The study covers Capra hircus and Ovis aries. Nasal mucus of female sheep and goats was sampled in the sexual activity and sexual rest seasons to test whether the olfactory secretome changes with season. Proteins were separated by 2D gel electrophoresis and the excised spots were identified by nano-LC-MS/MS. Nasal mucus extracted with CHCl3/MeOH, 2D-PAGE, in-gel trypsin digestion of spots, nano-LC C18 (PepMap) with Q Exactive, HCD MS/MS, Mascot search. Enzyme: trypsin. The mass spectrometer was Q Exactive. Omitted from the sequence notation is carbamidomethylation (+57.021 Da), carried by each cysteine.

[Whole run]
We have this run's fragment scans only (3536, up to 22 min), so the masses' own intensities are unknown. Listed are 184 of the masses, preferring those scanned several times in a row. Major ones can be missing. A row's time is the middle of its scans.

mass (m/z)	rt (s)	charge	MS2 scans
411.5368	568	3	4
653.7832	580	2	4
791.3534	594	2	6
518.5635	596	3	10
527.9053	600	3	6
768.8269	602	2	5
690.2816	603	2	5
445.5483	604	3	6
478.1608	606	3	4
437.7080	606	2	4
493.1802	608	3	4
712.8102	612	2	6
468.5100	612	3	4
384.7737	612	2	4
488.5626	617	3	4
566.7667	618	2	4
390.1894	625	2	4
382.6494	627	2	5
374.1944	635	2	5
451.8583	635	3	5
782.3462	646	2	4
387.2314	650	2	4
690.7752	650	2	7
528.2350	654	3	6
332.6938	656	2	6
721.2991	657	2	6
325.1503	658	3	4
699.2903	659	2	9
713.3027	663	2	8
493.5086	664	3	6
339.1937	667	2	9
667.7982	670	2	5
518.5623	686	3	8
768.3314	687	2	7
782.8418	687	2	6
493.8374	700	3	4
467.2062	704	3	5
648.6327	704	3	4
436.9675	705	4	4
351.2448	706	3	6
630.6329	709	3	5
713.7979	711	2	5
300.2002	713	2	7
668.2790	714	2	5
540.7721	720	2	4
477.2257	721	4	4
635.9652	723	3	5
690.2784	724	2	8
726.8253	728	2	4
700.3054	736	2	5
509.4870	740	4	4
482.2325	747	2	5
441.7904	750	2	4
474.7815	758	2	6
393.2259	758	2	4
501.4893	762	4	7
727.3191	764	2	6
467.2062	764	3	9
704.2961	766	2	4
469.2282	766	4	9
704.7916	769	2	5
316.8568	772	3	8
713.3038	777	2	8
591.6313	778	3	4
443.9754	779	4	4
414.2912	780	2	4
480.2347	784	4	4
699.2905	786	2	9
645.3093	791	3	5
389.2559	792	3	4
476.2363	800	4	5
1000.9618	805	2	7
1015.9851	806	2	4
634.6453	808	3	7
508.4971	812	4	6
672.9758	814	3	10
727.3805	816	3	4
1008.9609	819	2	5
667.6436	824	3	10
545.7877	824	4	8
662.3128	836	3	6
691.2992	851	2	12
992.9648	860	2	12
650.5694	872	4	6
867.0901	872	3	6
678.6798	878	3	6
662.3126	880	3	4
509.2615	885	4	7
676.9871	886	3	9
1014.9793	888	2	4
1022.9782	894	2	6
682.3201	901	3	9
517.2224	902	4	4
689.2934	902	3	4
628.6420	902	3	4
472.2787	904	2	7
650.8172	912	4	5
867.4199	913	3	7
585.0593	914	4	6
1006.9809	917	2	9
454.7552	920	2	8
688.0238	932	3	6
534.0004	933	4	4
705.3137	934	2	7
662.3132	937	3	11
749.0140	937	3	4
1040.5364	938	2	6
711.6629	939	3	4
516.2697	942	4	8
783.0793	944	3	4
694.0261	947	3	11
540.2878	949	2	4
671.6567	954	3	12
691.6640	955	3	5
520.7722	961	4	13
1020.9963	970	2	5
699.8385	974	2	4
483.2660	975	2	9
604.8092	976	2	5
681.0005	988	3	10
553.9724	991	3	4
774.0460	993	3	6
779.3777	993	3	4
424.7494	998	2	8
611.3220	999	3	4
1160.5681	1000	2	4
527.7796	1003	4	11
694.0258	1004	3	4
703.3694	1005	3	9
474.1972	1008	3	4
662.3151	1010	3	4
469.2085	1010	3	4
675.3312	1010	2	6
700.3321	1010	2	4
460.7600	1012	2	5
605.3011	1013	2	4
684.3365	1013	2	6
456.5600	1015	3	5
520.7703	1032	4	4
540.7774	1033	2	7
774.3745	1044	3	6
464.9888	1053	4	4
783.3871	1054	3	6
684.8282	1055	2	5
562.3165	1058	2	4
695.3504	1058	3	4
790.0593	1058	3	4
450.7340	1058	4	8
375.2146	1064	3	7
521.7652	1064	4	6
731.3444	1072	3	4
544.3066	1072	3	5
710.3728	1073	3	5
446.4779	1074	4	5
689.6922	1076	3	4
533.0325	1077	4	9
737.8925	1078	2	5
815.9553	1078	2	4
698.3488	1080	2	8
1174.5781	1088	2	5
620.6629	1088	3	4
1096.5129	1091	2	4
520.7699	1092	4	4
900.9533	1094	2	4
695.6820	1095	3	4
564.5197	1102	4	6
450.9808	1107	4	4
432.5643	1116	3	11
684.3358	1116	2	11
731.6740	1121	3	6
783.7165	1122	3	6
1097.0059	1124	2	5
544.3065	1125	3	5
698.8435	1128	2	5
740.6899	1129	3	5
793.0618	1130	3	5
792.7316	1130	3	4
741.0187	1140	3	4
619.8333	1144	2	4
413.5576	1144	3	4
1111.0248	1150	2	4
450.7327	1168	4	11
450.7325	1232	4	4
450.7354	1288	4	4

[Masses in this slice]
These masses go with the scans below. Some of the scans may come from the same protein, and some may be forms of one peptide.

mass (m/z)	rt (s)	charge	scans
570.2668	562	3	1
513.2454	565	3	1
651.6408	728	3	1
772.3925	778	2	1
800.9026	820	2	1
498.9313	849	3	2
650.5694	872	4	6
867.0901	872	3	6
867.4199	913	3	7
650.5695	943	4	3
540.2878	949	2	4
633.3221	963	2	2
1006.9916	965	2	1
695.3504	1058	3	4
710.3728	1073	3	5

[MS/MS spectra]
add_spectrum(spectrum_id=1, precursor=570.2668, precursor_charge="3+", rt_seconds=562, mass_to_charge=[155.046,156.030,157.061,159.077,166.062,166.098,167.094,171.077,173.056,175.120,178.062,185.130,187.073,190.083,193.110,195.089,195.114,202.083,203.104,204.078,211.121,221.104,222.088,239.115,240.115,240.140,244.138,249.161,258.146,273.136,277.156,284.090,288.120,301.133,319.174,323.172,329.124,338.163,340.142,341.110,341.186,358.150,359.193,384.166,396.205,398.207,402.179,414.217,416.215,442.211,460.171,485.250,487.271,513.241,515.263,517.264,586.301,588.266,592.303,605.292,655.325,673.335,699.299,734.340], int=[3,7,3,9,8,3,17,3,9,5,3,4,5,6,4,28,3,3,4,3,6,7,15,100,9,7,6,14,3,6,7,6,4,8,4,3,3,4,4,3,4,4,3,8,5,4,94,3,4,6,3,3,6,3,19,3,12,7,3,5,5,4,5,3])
Interpreted peaks:
- 159.08: internal AS
- 173.06: y2-NH3
- 185.13: internal IA
- 187.07: internal GE
- 190.08: y2
- 202.08: internal SN
- 211.12: a2
- 221.10: b2-H2O
- 239.12: b2
- 249.16: internal YI-CO
- 258.15: internal EK
- 273.14: internal HY-CO
- 277.16: internal YI
- 288.12: internal TGE
- 301.13: internal HY
- 341.19: internal TEK-H2O
- 359.19: internal TEK
- 384.17: b3-H2O
- 402.18: b3
- 414.22: internal HYI
- 416.22: internal EKTG
- 460.17: y5-NH3
- 485.25: internal HYIA
- 487.27: a4
- 515.26: b4
- 586.30: b5
- 588.27: y6-NH3
- 605.29: y6
- 655.33: b6-H2O
- 673.34: b6
- 734.34: y7
First choice: THYIASSNTEKTGENG (99%)
Source protein: Uncharacterized protein (LOC121818296, A0AC11D8A9, Ovis aries)

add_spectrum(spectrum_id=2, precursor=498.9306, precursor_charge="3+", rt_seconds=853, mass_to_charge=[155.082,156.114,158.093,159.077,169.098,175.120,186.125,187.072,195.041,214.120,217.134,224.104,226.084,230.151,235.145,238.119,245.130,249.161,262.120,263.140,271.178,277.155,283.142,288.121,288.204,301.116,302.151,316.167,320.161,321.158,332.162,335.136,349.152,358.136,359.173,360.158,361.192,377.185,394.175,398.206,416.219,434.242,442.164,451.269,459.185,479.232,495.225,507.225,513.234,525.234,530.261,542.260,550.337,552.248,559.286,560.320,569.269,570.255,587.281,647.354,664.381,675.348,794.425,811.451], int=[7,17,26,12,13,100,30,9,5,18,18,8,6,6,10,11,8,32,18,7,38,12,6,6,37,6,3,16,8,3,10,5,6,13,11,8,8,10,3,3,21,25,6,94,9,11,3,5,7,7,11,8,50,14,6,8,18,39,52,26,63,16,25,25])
Interpreted peaks:
- 155.08: internal GP
- 158.09: y1-NH3
- 159.08: internal TG
- 175.12: y1
- 186.13: internal NV-CO
- 187.07: internal GE
- 214.12: internal NV
- 217.13: internal PF-CO
- 230.15: b2
- 235.15: internal VY-CO
- 245.13: internal PF
- 249.16: internal YL-CO
- 262.12: internal FN
- 263.14: internal VY
- 271.18: y2-NH3
- 277.16: internal YL
- 288.12: internal TGE
- 288.20: y2
- 301.12: internal GEN
- 302.15: internal GPF
- 358.14: internal GENG
- 359.17: internal PFN
- 377.19: internal NVY
- 398.21: b4-H2O
- 416.22: b4
- 434.24: y3-NH3
- 451.27: y3
- 513.23: b5-NH3
- 530.26: b5
- 550.34: y4
- 559.29: a6
- 569.27: b6-H2O
- 570.26: b6-NH3
- 587.28: b6
- 647.35: y5-NH3
- 664.38: y5
- 794.43: y6-NH3
- 811.45: y6
First choice: KTGENGPFNVYLR (99%)
Source protein: Uncharacterized protein (LOC121818296, A0AC11D8A9, Ovis aries)

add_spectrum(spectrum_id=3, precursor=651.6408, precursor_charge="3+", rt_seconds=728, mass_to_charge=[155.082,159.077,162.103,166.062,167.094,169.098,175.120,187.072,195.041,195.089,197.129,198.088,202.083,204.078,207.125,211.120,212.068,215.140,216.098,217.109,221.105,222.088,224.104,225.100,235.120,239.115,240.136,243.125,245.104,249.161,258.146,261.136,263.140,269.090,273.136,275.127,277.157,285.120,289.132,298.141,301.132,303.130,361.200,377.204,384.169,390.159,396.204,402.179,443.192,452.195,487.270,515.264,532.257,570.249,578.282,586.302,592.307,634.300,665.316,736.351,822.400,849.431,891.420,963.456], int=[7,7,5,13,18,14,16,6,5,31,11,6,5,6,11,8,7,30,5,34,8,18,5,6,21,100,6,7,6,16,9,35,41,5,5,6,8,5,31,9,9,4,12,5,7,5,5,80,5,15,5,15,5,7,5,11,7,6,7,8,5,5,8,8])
Against scan 1, this peptide measures about 244.12 Da heavier. The peaks in common include that scan's b2, b3, b4 and b5.
Interpreted peaks:
- 211.12: a2
- 221.11: b2-H2O
- 239.12: b2
- 263.14: y2
- 285.12: internal SNT-H2O
- 303.13: internal SNT
- 384.17: b3-H2O
- 402.18: b3
- 487.27: a4
- 515.26: b4
- 586.30: b5
First choice: THYIASSNTEKTGENGPF (90%)
Source protein: Uncharacterized protein (LOC121818296, A0AC11D8A9, Ovis aries)

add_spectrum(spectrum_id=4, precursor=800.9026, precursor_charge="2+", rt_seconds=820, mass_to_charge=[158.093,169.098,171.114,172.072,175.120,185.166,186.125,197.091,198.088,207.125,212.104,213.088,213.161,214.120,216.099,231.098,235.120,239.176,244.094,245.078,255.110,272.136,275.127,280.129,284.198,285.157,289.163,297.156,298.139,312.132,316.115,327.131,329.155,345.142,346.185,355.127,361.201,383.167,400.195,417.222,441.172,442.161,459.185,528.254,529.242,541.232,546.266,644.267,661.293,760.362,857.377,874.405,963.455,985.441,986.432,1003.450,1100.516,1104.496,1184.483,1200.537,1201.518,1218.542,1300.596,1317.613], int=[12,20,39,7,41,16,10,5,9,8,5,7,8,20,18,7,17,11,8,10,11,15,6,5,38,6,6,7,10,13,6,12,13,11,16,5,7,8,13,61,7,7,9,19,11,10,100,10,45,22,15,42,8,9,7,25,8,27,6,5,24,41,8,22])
Interpreted peaks:
- 158.09: y1-NH3
- 171.11: b2
- 172.07: internal GN
- 175.12: y1
- 185.17: internal IV-CO
- 186.13: internal VN-CO
- 198.09: internal NT-H2O
- 213.09: internal TE-H2O
- 213.16: internal IV
- 214.12: internal VN
- 216.10: internal NT
- 231.10: internal TE
- 244.09: internal EN
- 245.08: internal DE
- 272.14: y2-NH3
- 284.20: b3
- 289.16: y2
- 316.12: internal DEA
- 327.13: internal NTE-H2O
- 329.16: y3-NH3
- 345.14: internal NTE
- 346.19: y3
- 400.20: y4-NH3
- 417.22: y4
- 459.19: internal NTEN
- 528.25: y5-H2O
- 529.24: y5-NH3
- 546.27: y5
- 644.27: y6-NH3
- 661.29: y6
- 760.36: y7
- 857.38: y8-NH3
- 874.41: y8
- 985.44: y9-H2O
- 1003.45: y9
- 1104.50: y10
- 1200.54: y11-H2O
- 1201.52: y11-NH3
- 1218.54: y11
- 1317.61: y12
First choice: GLIVNTENVDEAGNR (99%)
Source protein: a variant or close relative of Uncharacterized protein (LOC121818296, A0AC11D8A9, Ovis aries)

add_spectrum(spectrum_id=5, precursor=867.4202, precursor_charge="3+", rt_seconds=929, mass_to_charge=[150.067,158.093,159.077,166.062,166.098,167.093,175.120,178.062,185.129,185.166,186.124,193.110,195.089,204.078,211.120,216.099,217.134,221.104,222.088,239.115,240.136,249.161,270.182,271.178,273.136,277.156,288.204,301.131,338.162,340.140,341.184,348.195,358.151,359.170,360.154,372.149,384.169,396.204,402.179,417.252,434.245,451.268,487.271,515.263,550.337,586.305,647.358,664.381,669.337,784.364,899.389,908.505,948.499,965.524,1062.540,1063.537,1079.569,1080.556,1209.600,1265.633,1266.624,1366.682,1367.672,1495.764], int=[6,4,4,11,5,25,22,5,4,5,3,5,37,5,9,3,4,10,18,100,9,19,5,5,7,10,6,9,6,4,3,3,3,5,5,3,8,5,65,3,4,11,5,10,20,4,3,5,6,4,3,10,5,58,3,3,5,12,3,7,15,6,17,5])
Interpreted peaks:
- 158.09: y1-NH3
- 159.08: internal AS
- 175.12: y1
- 185.13: internal IA
- 211.12: a2
- 216.10: internal NT
- 221.10: b2-H2O
- 239.12: b2
- 249.16: internal YI-CO
- 271.18: y2-NH3
- 273.14: internal HY-CO
- 277.16: internal YI
- 288.20: y2
- 301.13: internal HY
- 348.20: internal YIA
- 360.15: internal ASSN
- 384.17: b3-H2O
- 402.18: b3
- 434.25: y3-NH3
- 451.27: y3
- 487.27: a4
- 515.26: b4
- 550.34: y4
- 586.31: b5
- 647.36: y5-NH3
- 664.38: y5
- 908.51: y7
- 948.50: y8-NH3
- 965.52: y8
- 1080.56: y9
- 1209.60: y10
- 1266.62: y11
- 1367.67: y12
- 1495.76: y13
First choice: THYIASSNTEKTGEN(deam)GPFNVYLR selected as M+1 (90%)
Source protein: Uncharacterized protein (LOC121818296, A0AC11D8A9, Ovis aries)

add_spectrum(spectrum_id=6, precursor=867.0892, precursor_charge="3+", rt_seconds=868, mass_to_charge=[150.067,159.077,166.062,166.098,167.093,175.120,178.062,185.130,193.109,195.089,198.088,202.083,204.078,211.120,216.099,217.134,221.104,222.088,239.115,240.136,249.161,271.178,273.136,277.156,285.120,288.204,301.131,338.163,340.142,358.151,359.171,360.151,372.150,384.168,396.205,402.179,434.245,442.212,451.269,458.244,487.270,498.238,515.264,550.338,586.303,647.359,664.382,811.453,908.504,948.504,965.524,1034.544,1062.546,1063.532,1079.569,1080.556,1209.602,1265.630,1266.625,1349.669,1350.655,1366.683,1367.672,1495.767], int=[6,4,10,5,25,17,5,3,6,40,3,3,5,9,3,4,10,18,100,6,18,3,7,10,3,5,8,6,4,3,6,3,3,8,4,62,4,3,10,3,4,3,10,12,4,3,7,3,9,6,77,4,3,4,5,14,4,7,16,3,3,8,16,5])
Relative to scan 3, this peptide measures about 646.35 Da heavier. Recurring here: scan 3's b2, b3, b4 and b5.
Interpreted peaks:
- 159.08: internal AS
- 175.12: y1
- 185.13: internal IA
- 198.09: internal NT-H2O
- 202.08: internal SN
- 211.12: a2
- 216.10: internal NT
- 221.10: b2-H2O
- 239.12: b2
- 249.16: internal YI-CO
- 271.18: y2-NH3
- 273.14: internal HY-CO
- 277.16: internal YI
- 288.20: y2
- 301.13: internal HY
- 359.17: internal PFN
- 360.15: internal ASSN
- 384.17: b3-H2O
- 402.18: b3
- 434.25: y3-NH3
- 451.27: y3
- 458.24: internal PFNV
- 487.27: a4
- 515.26: b4
- 550.34: y4
- 586.30: b5
- 647.36: y5-NH3
- 664.38: y5
- 811.45: y6
- 908.50: y7
- 948.50: y8-NH3
- 965.52: y8
- 1063.53: y9-NH3
- 1080.56: y9
- 1209.60: y10
- 1266.63: y11
- 1349.67: y12-H2O
- 1367.67: y12
- 1495.77: y13
First choice: THYIASSNTEKTGEN(deam)GPFNVYLR (99%)
Source protein: Uncharacterized protein (LOC121818296, A0AC11D8A9, Ovis aries)

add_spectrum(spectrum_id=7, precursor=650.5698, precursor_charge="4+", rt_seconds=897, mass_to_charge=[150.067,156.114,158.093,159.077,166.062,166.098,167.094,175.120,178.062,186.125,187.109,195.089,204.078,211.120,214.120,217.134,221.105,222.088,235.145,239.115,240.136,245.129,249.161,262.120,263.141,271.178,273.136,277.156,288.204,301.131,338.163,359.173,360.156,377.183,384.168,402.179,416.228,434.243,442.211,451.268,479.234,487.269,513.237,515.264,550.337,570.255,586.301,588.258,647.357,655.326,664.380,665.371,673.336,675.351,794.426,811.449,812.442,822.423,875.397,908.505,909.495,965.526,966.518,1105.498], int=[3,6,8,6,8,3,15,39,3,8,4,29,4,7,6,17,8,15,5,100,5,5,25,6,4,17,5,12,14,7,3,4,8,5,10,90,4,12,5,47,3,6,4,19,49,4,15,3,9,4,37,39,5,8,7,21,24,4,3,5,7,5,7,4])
Same neutral mass as scan 6, in a different charge state and at about the same time. A modification may sit on another residue here, which would move the fragments between the two sites. Shared peaks include that scan's y1, y2, y3, y4, y5, y6, y7 and y8.
Interpreted peaks:
- 158.09: y1-NH3
- 159.08: internal AS
- 175.12: y1
- 186.13: internal NV-CO
- 211.12: a2
- 214.12: internal NV
- 217.13: internal PF-CO
- 221.11: b2-H2O
- 235.15: internal VY-CO
- 239.12: b2
- 245.13: internal PF
- 249.16: internal YI-CO
- 262.12: internal FN
- 263.14: internal VY
- 271.18: y2-NH3
- 273.14: internal HY-CO
- 277.16: internal YI
- 288.20: y2
- 301.13: internal HY
- 359.17: internal PFN
- 377.18: internal NVY
- 384.17: b3-H2O
- 402.18: b3
- 434.24: y3-NH3
- 451.27: y3
- 487.27: a4
- 515.26: b4
- 550.34: y4
- 586.30: b5
- 647.36: y5-NH3
- 655.33: b6-H2O
- 664.38: y5
- 673.34: b6
- 794.43: y6-NH3
- 811.45: y6
- 875.40: b8
- 908.51: y7
- 965.53: y8
First choice: THYIASSN(deam)TEKTGENGPFNVYLR (50%); or THYIASSNTEKTGEN(deam)GPFNVYLR (30%); or THYIASSNTEKTGENGPFNVYLR selected as M+1 (15%)
Source protein: Uncharacterized protein (LOC121818296, A0AC11D8A9, Ovis aries)

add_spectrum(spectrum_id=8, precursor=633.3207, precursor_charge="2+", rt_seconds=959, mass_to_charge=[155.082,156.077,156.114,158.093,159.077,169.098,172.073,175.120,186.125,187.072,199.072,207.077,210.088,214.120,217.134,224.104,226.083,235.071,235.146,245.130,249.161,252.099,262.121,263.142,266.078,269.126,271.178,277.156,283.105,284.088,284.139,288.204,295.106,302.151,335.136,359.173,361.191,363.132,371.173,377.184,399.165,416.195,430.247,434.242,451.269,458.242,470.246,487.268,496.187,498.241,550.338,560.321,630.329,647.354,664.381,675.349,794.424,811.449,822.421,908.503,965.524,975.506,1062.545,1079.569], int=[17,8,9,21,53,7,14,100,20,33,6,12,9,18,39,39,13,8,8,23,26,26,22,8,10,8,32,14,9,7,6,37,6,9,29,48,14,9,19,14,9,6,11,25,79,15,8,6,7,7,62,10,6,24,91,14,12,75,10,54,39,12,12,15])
Against scan 2, this peptide measures about 229.14 Da lighter. The peaks in common include that scan's y1, y2, y3, y4, y5 and y6. Moved by the same mass: scan 2's b4 to 187.07 (b2 here).
Interpreted peaks:
- 155.08: internal GP
- 158.09: y1-NH3
- 159.08: a2
- 172.07: internal NG
- 175.12: y1
- 186.13: internal NV-CO
- 187.07: b2
- 214.12: internal NV
- 217.13: internal PF-CO
- 235.15: internal VY-CO
- 245.13: internal PF
- 249.16: internal YL-CO
- 262.12: internal FN
- 263.14: internal VY
- 269.13: internal NGP
- 271.18: y2-NH3
- 277.16: internal YL
- 283.11: b3-H2O
- 284.09: b3-NH3
- 288.20: y2
- 302.15: internal GPF
- 359.17: internal PFN
- 361.19: internal FNV
- 377.18: internal NVY
- 416.20: internal NGPF
- 434.24: y3-NH3
- 451.27: y3
- 458.24: internal PFNV
- 550.34: y4
- 647.35: y5-NH3
- 664.38: y5
- 794.42: y6-NH3
- 811.45: y6
- 908.50: y7
- 965.52: y8
- 1062.55: y9-NH3
- 1079.57: y9
First choice: GENGPFNVYLR (99%)
Source protein: Uncharacterized protein (LOC121818296, A0AC11D8A9, Ovis aries)

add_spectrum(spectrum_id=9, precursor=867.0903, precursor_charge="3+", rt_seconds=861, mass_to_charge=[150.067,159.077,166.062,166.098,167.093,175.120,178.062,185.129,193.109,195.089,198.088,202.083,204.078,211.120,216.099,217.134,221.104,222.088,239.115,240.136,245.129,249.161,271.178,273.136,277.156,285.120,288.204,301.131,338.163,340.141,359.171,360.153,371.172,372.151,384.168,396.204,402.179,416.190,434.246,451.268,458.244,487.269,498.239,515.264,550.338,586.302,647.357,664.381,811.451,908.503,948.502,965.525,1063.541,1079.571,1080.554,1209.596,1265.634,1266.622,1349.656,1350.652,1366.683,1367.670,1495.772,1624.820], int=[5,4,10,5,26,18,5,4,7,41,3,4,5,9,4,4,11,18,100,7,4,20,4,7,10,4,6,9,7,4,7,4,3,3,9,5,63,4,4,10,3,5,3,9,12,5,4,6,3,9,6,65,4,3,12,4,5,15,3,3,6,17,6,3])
The same precursor as scan 6 and at about the same time. Shared peaks include that scan's y6, y7, y8, y9, y10, y11, y12 and y13.
Interpreted peaks:
- 159.08: internal AS
- 175.12: y1
- 185.13: internal IA
- 198.09: internal NT-H2O
- 202.08: internal SN
- 211.12: a2
- 216.10: internal NT
- 217.13: internal PF-CO
- 221.10: b2-H2O
- 239.12: b2
- 245.13: internal PF
- 249.16: internal YI-CO
- 271.18: y2-NH3
- 273.14: internal HY-CO
- 277.16: internal YI
- 288.20: y2
- 301.13: internal HY
- 359.17: internal PFN
- 360.15: internal ASSN
- 384.17: b3-H2O
- 402.18: b3
- 434.25: y3-NH3
- 451.27: y3
- 458.24: internal PFNV
- 487.27: a4
- 515.26: b4
- 550.34: y4
- 586.30: b5
- 647.36: y5-NH3
- 664.38: y5
- 811.45: y6
- 908.50: y7
- 948.50: y8-NH3
- 965.53: y8
- 1080.55: y9
- 1209.60: y10
- 1266.62: y11
- 1349.66: y12-H2O
- 1350.65: y12-NH3
- 1367.67: y12
- 1495.77: y13
First choice: THYIASSNTEKTGEN(deam)GPFNVYLR (99%)
Source protein: Uncharacterized protein (LOC121818296, A0AC11D8A9, Ovis aries)

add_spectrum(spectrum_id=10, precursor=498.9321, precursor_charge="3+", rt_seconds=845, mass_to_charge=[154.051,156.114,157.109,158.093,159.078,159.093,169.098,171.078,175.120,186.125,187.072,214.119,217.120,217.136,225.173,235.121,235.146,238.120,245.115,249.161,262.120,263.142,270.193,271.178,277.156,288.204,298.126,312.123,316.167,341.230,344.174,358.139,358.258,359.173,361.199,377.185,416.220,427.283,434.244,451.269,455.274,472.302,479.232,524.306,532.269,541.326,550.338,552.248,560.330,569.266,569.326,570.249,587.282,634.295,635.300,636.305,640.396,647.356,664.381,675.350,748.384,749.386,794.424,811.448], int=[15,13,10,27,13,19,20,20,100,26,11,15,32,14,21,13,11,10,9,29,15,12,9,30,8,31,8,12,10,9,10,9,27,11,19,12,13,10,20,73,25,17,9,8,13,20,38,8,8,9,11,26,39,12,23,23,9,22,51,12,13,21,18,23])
Same precursor as scan 2 and at about the same time. Shared peaks include that scan's b4, b6, y1, y2, y3, y4, y5 and y6.
Interpreted peaks:
- 157.11: y1-H2O
- 158.09: y1-NH3
- 159.08: internal TG
- 175.12: y1
- 186.13: internal NV-CO
- 187.07: internal GE
- 214.12: internal NV
- 235.15: internal VY-CO
- 249.16: internal YL-CO
- 262.12: internal FN
- 263.14: internal VY
- 270.19: y2-H2O
- 271.18: y2-NH3
- 277.16: internal YL
- 288.20: y2
- 358.14: internal GENG
- 359.17: internal PFN
- 377.19: internal NVY
- 416.22: b4
- 434.24: y3-NH3
- 451.27: y3
- 550.34: y4
- 569.27: b6-H2O
- 570.25: b6-NH3
- 587.28: b6
- 647.36: y5-NH3
- 664.38: y5
- 794.42: y6-NH3
- 811.45: y6
First choice: KTGENGPFNVYLR (99%)
Source protein: Uncharacterized protein (LOC121818296, A0AC11D8A9, Ovis aries)

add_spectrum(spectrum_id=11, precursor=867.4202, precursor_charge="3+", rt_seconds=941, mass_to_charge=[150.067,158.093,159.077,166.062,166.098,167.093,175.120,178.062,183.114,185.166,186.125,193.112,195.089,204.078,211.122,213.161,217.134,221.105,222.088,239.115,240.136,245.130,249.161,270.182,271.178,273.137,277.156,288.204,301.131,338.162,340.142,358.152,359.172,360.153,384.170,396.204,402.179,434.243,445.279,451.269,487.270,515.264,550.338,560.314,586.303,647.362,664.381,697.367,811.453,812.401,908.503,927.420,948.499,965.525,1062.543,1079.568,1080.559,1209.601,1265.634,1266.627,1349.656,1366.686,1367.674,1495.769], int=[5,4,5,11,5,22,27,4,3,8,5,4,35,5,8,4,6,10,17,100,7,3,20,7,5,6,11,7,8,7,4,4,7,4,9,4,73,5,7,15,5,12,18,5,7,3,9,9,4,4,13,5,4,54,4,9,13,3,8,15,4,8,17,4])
Interpreted peaks:
- 158.09: y1-NH3
- 159.08: internal AS
- 175.12: y1
- 211.12: a2
- 217.13: internal PF-CO
- 221.11: b2-H2O
- 239.12: b2
- 245.13: internal PF
- 249.16: internal YI-CO
- 271.18: y2-NH3
- 273.14: internal HY-CO
- 277.16: internal YI
- 288.20: y2
- 301.13: internal HY
- 359.17: internal PFN
- 360.15: internal ASSN
- 384.17: b3-H2O
- 402.18: b3
- 434.24: y3-NH3
- 451.27: y3
- 487.27: a4
- 515.26: b4
- 550.34: y4
- 586.30: b5
- 664.38: y5
- 811.45: y6
- 908.50: y7
- 948.50: y8-NH3
- 965.53: y8
- 1080.56: y9
- 1209.60: y10
- 1266.63: y11
- 1349.66: y12-H2O
- 1367.67: y12
- 1495.77: y13
First choice: THYIASSNTEKTGEN(deam)GPFNVYLR selected as M+1 (90%)
Source protein: Uncharacterized protein (LOC121818296, A0AC11D8A9, Ovis aries)

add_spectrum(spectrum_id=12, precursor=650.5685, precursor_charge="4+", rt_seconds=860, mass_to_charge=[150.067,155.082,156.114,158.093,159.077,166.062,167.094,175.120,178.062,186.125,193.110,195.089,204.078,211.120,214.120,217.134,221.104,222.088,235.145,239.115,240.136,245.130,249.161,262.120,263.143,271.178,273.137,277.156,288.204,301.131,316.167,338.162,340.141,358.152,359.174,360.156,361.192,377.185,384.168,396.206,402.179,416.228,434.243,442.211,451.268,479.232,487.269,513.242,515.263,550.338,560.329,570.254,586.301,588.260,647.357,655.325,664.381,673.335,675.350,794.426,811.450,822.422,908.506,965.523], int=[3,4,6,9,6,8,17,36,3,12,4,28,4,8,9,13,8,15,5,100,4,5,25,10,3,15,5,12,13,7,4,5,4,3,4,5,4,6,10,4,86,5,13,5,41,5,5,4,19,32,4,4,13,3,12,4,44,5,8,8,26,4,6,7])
The same neutral mass as scan 6, in a different charge state and at about the same time. Shared peaks include scan 6's y1, y2, y3, y4, y5, y6, y7 and y8.
Interpreted peaks:
- 155.08: internal GP
- 158.09: y1-NH3
- 159.08: internal AS
- 175.12: y1
- 186.13: internal NV-CO
- 211.12: a2
- 214.12: internal NV
- 217.13: internal PF-CO
- 221.10: b2-H2O
- 235.15: internal VY-CO
- 239.12: b2
- 245.13: internal PF
- 249.16: internal YI-CO
- 262.12: internal FN
- 263.14: internal VY
- 271.18: y2-NH3
- 273.14: internal HY-CO
- 277.16: internal YI
- 288.20: y2
- 301.13: internal HY
- 359.17: internal PFN
- 360.16: internal ASSN
- 377.19: internal NVY
- 384.17: b3-H2O
- 402.18: b3
- 434.24: y3-NH3
- 451.27: y3
- 479.23: b9-H2O^2
- 487.27: a4
- 515.26: b4
- 550.34: y4
- 586.30: b5
- 647.36: y5-NH3
- 655.33: b6-H2O
- 664.38: y5
- 673.34: b6
- 794.43: y6-NH3
- 811.45: y6
- 908.51: y7
- 965.52: y8
First choice: THYIASSNTEKTGEN(deam)GPFNVYLR (65%); or THYIASSNTEKTGENGPFNVYLR selected as M+1 (20%); or THYIASSN(deam)TEKTGENGPFNVYLR (10%)
Source protein: Uncharacterized protein (LOC121818296, A0AC11D8A9, Ovis aries)

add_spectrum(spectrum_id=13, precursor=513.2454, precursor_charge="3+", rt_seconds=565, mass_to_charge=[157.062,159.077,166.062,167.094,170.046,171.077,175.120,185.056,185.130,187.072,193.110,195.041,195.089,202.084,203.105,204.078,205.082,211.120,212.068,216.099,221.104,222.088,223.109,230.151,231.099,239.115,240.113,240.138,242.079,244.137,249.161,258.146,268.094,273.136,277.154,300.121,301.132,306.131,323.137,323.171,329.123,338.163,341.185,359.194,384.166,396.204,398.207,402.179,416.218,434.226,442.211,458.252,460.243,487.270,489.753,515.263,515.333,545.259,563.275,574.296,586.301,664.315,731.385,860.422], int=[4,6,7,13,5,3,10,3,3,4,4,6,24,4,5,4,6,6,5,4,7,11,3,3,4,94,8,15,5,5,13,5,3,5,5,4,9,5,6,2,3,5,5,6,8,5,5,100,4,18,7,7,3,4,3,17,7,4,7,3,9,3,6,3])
Compared with scan 1, this peptide measures about 171.06 Da lighter. Recurring here: that scan's b2, b3, b4 and b5. Moved by the same mass: that scan's y6 to 434.23 (y4 here), y7 to 563.28 (y5 here).
Interpreted peaks:
- 159.08: internal AS
- 185.13: internal IA
- 187.07: y2-H2O
- 202.08: internal SN
- 203.11: internal TE-CO
- 205.08: y2
- 211.12: a2
- 216.10: internal NT
- 221.10: b2-H2O
- 230.15: internal KT
- 231.10: internal TE
- 239.12: b2
- 249.16: internal YI-CO
- 258.15: internal EK
- 273.14: y5-H2O^2
- 277.15: internal YI
- 301.13: internal HY
- 306.13: y3
- 341.19: internal TEK-H2O
- 359.19: internal TEK
- 384.17: b3-H2O
- 402.18: b3
- 416.22: y4-H2O
- 434.23: y4
- 460.24: internal TEKT
- 487.27: a4
- 515.26: b4
- 545.26: y5-H2O
- 563.28: y5
- 586.30: b5
- 664.32: y6
First choice: THYIASSNTEKTGE (99%)
Source protein: Uncharacterized protein (LOC121818296, A0AC11D8A9, Ovis aries)

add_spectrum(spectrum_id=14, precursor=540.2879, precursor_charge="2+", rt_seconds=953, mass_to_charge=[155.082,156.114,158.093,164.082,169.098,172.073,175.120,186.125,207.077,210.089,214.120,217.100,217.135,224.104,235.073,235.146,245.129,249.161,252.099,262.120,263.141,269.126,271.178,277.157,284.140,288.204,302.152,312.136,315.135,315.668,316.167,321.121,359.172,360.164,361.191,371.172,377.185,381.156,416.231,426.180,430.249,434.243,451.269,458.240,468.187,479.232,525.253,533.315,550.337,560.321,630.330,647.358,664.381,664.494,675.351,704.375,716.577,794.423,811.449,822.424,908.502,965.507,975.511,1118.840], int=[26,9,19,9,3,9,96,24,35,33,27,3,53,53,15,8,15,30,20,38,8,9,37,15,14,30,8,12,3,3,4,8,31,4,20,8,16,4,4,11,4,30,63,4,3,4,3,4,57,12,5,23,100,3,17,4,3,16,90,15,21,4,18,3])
Against scan 8, the neutral mass is about 186.07 Da lighter. Recurring here: scan 8's y1, y2, y3, y4, y5, y6 and y7.
Interpreted peaks:
- 155.08: internal GP
- 158.09: y1-NH3
- 172.07: b2
- 175.12: y1
- 186.13: internal NV-CO
- 214.12: internal NV
- 217.14: internal PF-CO
- 235.15: internal VY-CO
- 245.13: internal PF
- 249.16: internal YL-CO
- 252.10: b3-NH3
- 262.12: internal FN
- 263.14: internal VY
- 269.13: b3
- 271.18: y2-NH3
- 277.16: internal YL
- 288.20: y2
- 302.15: internal GPF
- 359.17: internal PFN
- 361.19: internal FNV
- 377.19: internal NVY
- 434.24: y3-NH3
- 451.27: y3
- 458.24: internal PFNV
- 533.32: y4-NH3
- 550.34: y4
- 647.36: y5-NH3
- 664.38: y5
- 794.42: y6-NH3
- 811.45: y6
- 908.50: y7
First choice: NGPFNVYLR (99%)
Source protein: Uncharacterized protein (LOC121818296, A0AC11D8A9, Ovis aries)

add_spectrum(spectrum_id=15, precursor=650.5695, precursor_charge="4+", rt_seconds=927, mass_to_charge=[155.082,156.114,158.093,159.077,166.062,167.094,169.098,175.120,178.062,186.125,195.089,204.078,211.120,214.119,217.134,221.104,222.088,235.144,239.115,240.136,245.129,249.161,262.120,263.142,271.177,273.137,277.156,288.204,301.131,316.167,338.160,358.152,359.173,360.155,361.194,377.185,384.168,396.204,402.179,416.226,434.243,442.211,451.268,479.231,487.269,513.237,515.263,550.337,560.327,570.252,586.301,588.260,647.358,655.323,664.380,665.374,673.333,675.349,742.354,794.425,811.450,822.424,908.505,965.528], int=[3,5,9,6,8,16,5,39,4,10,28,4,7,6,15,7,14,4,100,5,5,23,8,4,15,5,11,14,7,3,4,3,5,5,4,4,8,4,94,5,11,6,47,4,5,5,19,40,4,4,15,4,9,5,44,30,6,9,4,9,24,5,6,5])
The same neutral mass as scan 9, at another charge. Shared peaks include scan 9's y1, y2, y3, y4, y5, y6, y7 and y8.
Interpreted peaks:
- 155.08: internal GP
- 158.09: y1-NH3
- 159.08: internal AS
- 175.12: y1
- 186.13: internal NV-CO
- 211.12: a2
- 214.12: internal NV
- 217.13: internal PF-CO
- 221.10: b2-H2O
- 235.14: internal VY-CO
- 239.12: b2
- 245.13: internal PF
- 249.16: internal YI-CO
- 262.12: internal FN
- 263.14: internal VY
- 271.18: y2-NH3
- 273.14: internal HY-CO
- 277.16: internal YI
- 288.20: y2
- 301.13: internal HY
- 359.17: internal PFN
- 360.16: internal ASSN
- 377.19: internal NVY
- 384.17: b3-H2O
- 402.18: b3
- 434.24: y3-NH3
- 451.27: y3
- 479.23: b9-H2O^2
- 487.27: a4
- 515.26: b4
- 550.34: y4
- 586.30: b5
- 647.36: y5-NH3
- 655.32: b6-H2O
- 664.38: y5
- 673.33: b6
- 742.35: b7-H2O
- 794.43: y6-NH3
- 811.45: y6
- 908.51: y7
- 965.53: y8
First choice: THYIASSNTEKTGEN(deam)GPFNVYLR (60%); or THYIASSNTEKTGENGPFNVYLR selected as M+1 (25%); or THYIASSN(deam)TEKTGENGPFNVYLR (5%)
Source protein: Uncharacterized protein (LOC121818296, A0AC11D8A9, Ovis aries)

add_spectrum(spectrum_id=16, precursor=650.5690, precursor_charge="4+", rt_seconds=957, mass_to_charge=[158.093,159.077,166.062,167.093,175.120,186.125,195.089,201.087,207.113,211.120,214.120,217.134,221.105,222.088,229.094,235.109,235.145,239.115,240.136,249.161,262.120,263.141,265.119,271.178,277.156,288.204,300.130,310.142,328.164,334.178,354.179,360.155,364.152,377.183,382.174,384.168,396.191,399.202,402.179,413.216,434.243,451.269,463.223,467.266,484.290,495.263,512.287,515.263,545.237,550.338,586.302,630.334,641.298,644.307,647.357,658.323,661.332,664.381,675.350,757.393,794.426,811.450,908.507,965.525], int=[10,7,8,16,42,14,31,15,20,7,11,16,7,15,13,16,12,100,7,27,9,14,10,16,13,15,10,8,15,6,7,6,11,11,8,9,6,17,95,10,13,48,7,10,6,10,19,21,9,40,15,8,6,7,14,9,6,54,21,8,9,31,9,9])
The same neutral mass as scan 6, at another charge. The peaks in common include scan 6's y1, y2, y3, y4, y5, y6, y7 and y8.
Interpreted peaks:
- 158.09: y1-NH3
- 159.08: internal AS
- 175.12: y1
- 186.13: internal NV-CO
- 211.12: a2
- 214.12: internal NV
- 221.11: b2-H2O
- 235.15: internal VY-CO
- 239.12: b2
- 249.16: internal YI-CO
- 262.12: internal FN
- 263.14: internal VY
- 271.18: y2-NH3
- 277.16: internal YI
- 288.20: y2
- 328.16: b6-H2O^2
- 360.16: internal ASSN
- 377.18: internal NVY
- 384.17: b3-H2O
- 402.18: b3
- 434.24: y3-NH3
- 451.27: y3
- 515.26: b4
- 550.34: y4
- 586.30: b5
- 647.36: y5-NH3
- 658.32: b12-H2O^2
- 664.38: y5
- 794.43: y6-NH3
- 811.45: y6
- 908.51: y7
- 965.53: y8
First choice: THYIASSNTEKTGEN(deam)GPFNVYLR (55%); or THYIASSNTEKTGENGPFNVYLR selected as M+1 (25%); or THYIASSN(deam)TEKTGENGPFNVYLR (10%)
The 1 Da shift has two readings: isotope or deamidation.
Source protein: Uncharacterized protein (LOC121818296, A0AC11D8A9, Ovis aries)

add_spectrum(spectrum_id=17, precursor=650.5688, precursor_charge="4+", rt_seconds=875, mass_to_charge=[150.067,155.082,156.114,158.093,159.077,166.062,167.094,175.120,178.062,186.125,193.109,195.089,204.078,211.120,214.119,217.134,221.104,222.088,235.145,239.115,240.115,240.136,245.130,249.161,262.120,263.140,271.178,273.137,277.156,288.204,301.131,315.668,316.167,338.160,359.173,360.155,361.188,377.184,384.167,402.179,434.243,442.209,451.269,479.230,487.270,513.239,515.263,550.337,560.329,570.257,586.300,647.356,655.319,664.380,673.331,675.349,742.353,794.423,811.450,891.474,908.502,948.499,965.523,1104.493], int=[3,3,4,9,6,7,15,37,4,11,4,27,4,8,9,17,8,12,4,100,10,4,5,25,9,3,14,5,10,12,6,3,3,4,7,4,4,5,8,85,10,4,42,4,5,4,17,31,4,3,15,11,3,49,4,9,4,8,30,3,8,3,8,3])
Same neutral mass as scan 6, at another charge and at about the same time. Shared peaks include scan 6's y1, y2, y3, y4, y5, y6, y7 and y8.
Interpreted peaks:
- 155.08: internal GP
- 158.09: y1-NH3
- 159.08: internal AS
- 175.12: y1
- 186.13: internal NV-CO
- 211.12: a2
- 214.12: internal NV
- 217.13: internal PF-CO
- 221.10: b2-H2O
- 235.15: internal VY-CO
- 239.12: b2
- 240.12: b2 13C
- 245.13: internal PF
- 249.16: internal YI-CO
- 262.12: internal FN
- 263.14: internal VY
- 271.18: y2-NH3
- 273.14: internal HY-CO
- 277.16: internal YI
- 288.20: y2
- 301.13: internal HY
- 359.17: internal PFN
- 360.16: internal ASSN
- 361.19: internal FNV
- 377.18: internal NVY
- 384.17: b3-H2O
- 402.18: b3
- 434.24: y3-NH3
- 451.27: y3
- 479.23: b9-H2O^2
- 487.27: a4
- 515.26: b4
- 550.34: y4
- 586.30: b5
- 647.36: y5-NH3
- 655.32: b6-H2O
- 664.38: y5
- 673.33: b6
- 742.35: b7-H2O
- 794.42: y6-NH3
- 811.45: y6
- 891.47: y7-NH3
- 908.50: y7
- 948.50: y8-NH3
- 965.52: y8
- 1104.49: b10
First choice: THYIASSNTEKTGEN(deam)GPFNVYLR (60%); or THYIASSNTEKTGENGPFNVYLR selected as M+1 (25%)
The 1 Da shift has two readings: isotope or deamidation.
Source protein: Uncharacterized protein (LOC121818296, A0AC11D8A9, Ovis aries)

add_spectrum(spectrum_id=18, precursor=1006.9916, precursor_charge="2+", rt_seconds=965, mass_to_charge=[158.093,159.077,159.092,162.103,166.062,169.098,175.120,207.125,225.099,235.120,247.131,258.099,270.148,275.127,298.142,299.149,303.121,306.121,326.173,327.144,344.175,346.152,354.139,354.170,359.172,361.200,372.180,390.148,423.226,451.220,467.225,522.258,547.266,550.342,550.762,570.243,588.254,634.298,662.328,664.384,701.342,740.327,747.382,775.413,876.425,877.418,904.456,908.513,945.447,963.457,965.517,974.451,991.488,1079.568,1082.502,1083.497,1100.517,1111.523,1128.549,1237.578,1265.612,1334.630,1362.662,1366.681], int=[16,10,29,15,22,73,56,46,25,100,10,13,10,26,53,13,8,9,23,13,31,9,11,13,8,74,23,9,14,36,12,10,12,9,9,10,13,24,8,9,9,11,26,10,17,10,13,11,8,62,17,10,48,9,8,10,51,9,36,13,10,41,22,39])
Relative to scan 10, the neutral mass is about 518.19 Da heavier. Shared peaks include that scan's y1, y4 and y5.
Interpreted peaks:
- 158.09: y1-NH3
- 175.12: y1
- 550.34: y4
- 664.38: y5
- 908.51: y7
- 963.46: y17^2
- 965.52: y8
- 1079.57: y9
- 1265.61: y11
- 1366.68: y12
First choice: SSNTEKTGENGPFNVYLR (99%)
Source protein: Uncharacterized protein (LOC121818296, A0AC11D8A9, Ovis aries)

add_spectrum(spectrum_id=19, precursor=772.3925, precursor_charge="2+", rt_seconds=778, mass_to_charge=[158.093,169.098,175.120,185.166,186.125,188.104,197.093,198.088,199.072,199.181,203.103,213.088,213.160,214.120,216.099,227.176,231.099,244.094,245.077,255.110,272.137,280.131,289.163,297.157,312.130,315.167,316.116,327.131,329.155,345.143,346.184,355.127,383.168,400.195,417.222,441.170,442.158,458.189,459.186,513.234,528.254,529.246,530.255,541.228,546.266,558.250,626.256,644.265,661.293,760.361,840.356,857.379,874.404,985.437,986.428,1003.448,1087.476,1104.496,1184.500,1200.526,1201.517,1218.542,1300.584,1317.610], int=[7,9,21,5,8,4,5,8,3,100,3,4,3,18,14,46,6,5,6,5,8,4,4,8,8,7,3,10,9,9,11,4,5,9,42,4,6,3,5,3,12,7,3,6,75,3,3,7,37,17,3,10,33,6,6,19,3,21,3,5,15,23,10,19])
Against scan 4, this peptide measures about 57.02 Da lighter. Shared peaks include scan 4's y5, y6, y7, y8, y9, y10, y11 and y12. Shifted by that mass: scan 4's b3 to 227.18 (b2 here).
Interpreted peaks:
- 158.09: y1-NH3
- 175.12: y1
- 185.17: internal IV-CO
- 186.13: internal VN-CO
- 188.10: internal NT-CO
- 198.09: internal NT-H2O
- 199.18: a2
- 203.10: internal TE-CO
- 213.09: internal TE-H2O
- 213.16: internal IV
- 214.12: internal VN
- 216.10: internal NT
- 227.18: b2
- 231.10: internal TE
- 244.09: internal EN
- 245.08: internal DE
- 272.14: y2-NH3
- 289.16: y2
- 297.16: internal VNT-H2O
- 315.17: internal VNT
- 316.12: internal DEA
- 327.13: internal NTE-H2O
- 329.16: y3-NH3
- 345.14: internal NTE
- 346.18: y3
- 400.20: y4-NH3
- 417.22: y4
- 458.19: internal ENVD
- 459.19: internal NTEN
- 528.25: y5-H2O
- 546.27: y5
- 644.27: y6-NH3
- 661.29: y6
- 760.36: y7
- 857.38: y8-NH3
- 874.40: y8
- 985.44: y9-H2O
- 986.43: y9-NH3
- 1003.45: y9
- 1087.48: y10-NH3
- 1104.50: y10
- 1200.53: y11-H2O
- 1201.52: y11-NH3
- 1218.54: y11
- 1300.58: y12-NH3
- 1317.61: y12
First choice: LIVNTENVDEAGNR (99%)
Source protein: a variant or close relative of Uncharacterized protein (LOC121818296, A0AC11D8A9, Ovis aries)

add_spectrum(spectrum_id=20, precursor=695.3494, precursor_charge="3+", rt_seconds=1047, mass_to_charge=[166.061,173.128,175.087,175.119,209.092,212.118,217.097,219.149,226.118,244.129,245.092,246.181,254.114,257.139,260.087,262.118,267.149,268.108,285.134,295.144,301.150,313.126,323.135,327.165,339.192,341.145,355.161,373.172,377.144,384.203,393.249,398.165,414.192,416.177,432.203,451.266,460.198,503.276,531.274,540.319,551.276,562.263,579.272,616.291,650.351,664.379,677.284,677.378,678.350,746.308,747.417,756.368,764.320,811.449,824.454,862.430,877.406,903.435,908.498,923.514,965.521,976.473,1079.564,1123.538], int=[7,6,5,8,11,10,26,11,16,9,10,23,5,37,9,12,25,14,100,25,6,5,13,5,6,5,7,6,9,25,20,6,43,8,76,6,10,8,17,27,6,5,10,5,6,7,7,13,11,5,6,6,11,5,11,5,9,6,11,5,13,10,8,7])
Against scan 18, this peptide measures about 71.06 Da heavier. The peaks in common include that scan's y1, y5, y7, y8 and y9.
Interpreted peaks:
- 175.12: y1
- 451.27: y3
- 664.38: y5
- 811.45: y6
- 908.50: y7
- 965.52: y8
- 1079.56: y9
First choice: ASSNTEKTGENGPFNVYLR (90%)
Source protein: Uncharacterized protein (LOC121818296, A0AC11D8A9, Ovis aries)

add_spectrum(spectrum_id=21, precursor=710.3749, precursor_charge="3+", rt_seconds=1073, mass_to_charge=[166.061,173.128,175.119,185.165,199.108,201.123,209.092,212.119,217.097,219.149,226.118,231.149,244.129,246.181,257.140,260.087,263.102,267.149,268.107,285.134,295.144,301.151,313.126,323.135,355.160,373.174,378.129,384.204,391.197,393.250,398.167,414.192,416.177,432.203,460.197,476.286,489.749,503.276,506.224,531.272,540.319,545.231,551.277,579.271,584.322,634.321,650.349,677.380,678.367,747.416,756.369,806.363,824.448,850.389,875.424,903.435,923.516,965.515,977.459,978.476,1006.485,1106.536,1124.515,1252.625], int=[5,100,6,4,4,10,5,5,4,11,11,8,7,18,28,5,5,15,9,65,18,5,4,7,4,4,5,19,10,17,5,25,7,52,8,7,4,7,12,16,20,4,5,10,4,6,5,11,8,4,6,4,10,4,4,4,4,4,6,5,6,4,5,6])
Interpreted peaks:
- 173.13: a2
- 201.12: b2
- 246.18: y2
- 260.09: internal GDS
- 301.15: internal DKG
- 373.17: internal GDSL
- 378.13: internal FN(deam)D
- 384.20: internal VFH
- 391.20: internal KFN(deam)
- 393.25: y3
- 416.18: internal N(deam)DKG
- 432.20: internal FHF
- 476.29: b4
- 506.22: internal KFN(deam)D
- 531.27: internal VFHF
- 540.32: y4
- 579.27: internal FHFF
- 677.38: y5
- 824.45: y6
- 923.52: y7
- 1006.49: b9
First choice: SIKFN(deam)DKGDSLVFHFFVK (80%); or SIKFNDKGDSLVFHFFVK selected as M+1 (10%)
The 1 Da shift has two readings: isotope or deamidation.
Source protein: Uncharacterized protein (LOC121818296, A0AC11D8A9, Ovis aries)

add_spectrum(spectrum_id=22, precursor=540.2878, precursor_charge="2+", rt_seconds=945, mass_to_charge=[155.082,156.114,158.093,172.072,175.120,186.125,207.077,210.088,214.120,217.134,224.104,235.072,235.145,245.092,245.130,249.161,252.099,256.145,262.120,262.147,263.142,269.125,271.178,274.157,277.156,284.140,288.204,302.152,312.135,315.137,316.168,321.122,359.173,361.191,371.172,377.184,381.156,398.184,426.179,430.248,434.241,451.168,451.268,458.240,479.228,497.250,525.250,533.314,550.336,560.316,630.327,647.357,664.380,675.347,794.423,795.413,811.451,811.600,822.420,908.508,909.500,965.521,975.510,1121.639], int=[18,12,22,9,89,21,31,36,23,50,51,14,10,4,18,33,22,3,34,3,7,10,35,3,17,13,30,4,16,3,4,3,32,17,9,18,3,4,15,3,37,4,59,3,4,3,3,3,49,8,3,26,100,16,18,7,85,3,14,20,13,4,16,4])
The same precursor as scan 14 and at about the same time. The peaks in common include that scan's b3, y1, y2, y3, y4, y5, y6 and y7.
Interpreted peaks:
- 155.08: internal GP
- 158.09: y1-NH3
- 172.07: b2
- 175.12: y1
- 186.13: internal NV-CO
- 214.12: internal NV
- 217.13: internal PF-CO
- 235.15: internal VY-CO
- 245.13: internal PF
- 249.16: internal YL-CO
- 252.10: b3-NH3
- 262.12: internal FN
- 263.14: internal VY
- 269.13: b3
- 271.18: y2-NH3
- 277.16: internal YL
- 288.20: y2
- 302.15: internal GPF
- 359.17: internal PFN
- 361.19: internal FNV
- 377.18: internal NVY
- 398.18: b4-H2O
- 434.24: y3-NH3
- 451.27: y3
- 458.24: internal PFNV
- 533.31: y4-NH3
- 550.34: y4
- 647.36: y5-NH3
- 664.38: y5
- 794.42: y6-NH3
- 811.45: y6
- 908.51: y7
- 965.52: y8
First choice: NGPFNVYLR (99%)
Source protein: Uncharacterized protein (LOC121818296, A0AC11D8A9, Ovis aries)

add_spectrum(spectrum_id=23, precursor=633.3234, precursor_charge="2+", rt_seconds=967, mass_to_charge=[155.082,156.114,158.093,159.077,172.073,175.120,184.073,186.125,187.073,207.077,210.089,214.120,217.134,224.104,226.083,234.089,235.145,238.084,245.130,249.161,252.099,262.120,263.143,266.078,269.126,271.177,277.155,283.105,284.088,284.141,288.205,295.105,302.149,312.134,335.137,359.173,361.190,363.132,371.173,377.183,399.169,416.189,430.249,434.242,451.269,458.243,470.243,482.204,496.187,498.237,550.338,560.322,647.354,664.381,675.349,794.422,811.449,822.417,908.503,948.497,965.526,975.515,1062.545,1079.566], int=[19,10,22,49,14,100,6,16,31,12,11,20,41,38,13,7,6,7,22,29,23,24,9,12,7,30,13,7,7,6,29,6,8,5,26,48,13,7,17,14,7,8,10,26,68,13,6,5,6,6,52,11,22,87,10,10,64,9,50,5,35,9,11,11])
Same precursor as scan 8 and at about the same time. The peaks in common include that scan's y2, y3, y4, y5, y6, y7, y8 and y9.
Interpreted peaks:
- 155.08: internal GP
- 158.09: y1-NH3
- 159.08: a2
- 172.07: internal NG
- 175.12: y1
- 186.13: internal NV-CO
- 187.07: b2
- 214.12: internal NV
- 217.13: internal PF-CO
- 245.13: internal PF
- 249.16: internal YL-CO
- 262.12: internal FN
- 269.13: internal NGP
- 271.18: y2-NH3
- 277.16: internal YL
- 283.11: b3-H2O
- 284.09: b3-NH3
- 288.21: y2
- 302.15: internal GPF
- 359.17: internal PFN
- 361.19: internal FNV
- 377.18: internal NVY
- 434.24: y3-NH3
- 451.27: y3
- 458.24: internal PFNV
- 550.34: y4
- 647.35: y5-NH3
- 664.38: y5
- 794.42: y6-NH3
- 811.45: y6
- 908.50: y7
- 948.50: y8-NH3
- 965.53: y8
- 1062.55: y9-NH3
- 1079.57: y9
First choice: GENGPFNVYLR (99%)
Source protein: Uncharacterized protein (LOC121818296, A0AC11D8A9, Ovis aries)

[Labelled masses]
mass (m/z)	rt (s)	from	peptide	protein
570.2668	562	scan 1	THYIASSNTEKTGENG	Uncharacterized protein (A0AC11D8A9)
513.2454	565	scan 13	THYIASSNTEKTGE	Uncharacterized protein (A0AC11D8A9)
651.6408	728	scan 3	THYIASSNTEKTGENGPF	Uncharacterized protein (A0AC11D8A9)
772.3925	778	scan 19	LIVNTENVDEAGNR	a variant or close relative of Uncharacterized protein (A0AC11D8A9)
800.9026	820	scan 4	GLIVNTENVDEAGNR	a variant or close relative of Uncharacterized protein (A0AC11D8A9)
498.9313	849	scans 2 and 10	KTGENGPFNVYLR	Uncharacterized protein (A0AC11D8A9)
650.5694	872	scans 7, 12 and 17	THYIASSNTEKTGEN(deam)GPFNVYLR (modification uncertain)	Uncharacterized protein (A0AC11D8A9)
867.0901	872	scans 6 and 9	THYIASSNTEKTGEN(deam)GPFNVYLR	Uncharacterized protein (A0AC11D8A9)
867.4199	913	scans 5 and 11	THYIASSNTEKTGEN(deam)GPFNVYLR selected as M+1	Uncharacterized protein (A0AC11D8A9)
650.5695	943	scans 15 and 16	THYIASSNTEKTGEN(deam)GPFNVYLR (modification uncertain)	Uncharacterized protein (A0AC11D8A9)
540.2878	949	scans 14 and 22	NGPFNVYLR	Uncharacterized protein (A0AC11D8A9)
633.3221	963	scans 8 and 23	GENGPFNVYLR	Uncharacterized protein (A0AC11D8A9)
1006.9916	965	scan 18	SSNTEKTGENGPFNVYLR	Uncharacterized protein (A0AC11D8A9)
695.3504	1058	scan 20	ASSNTEKTGENGPFNVYLR	Uncharacterized protein (A0AC11D8A9)
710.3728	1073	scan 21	SIKFN(deam)DKGDSLVFHFFVK (uncertain)	Uncharacterized protein (A0AC11D8A9)

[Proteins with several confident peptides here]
- Scans 1, 2, 3, 4, 5, 6, 7, 8, 9, 10, 11, 12, 13, 14, 15, 16, 17, 18, 19, 20, 21, 22 and 23: 12 peptides of Uncharacterized protein (LOC121818296, A0AC11D8A9, Ovis aries) or of its close relatives.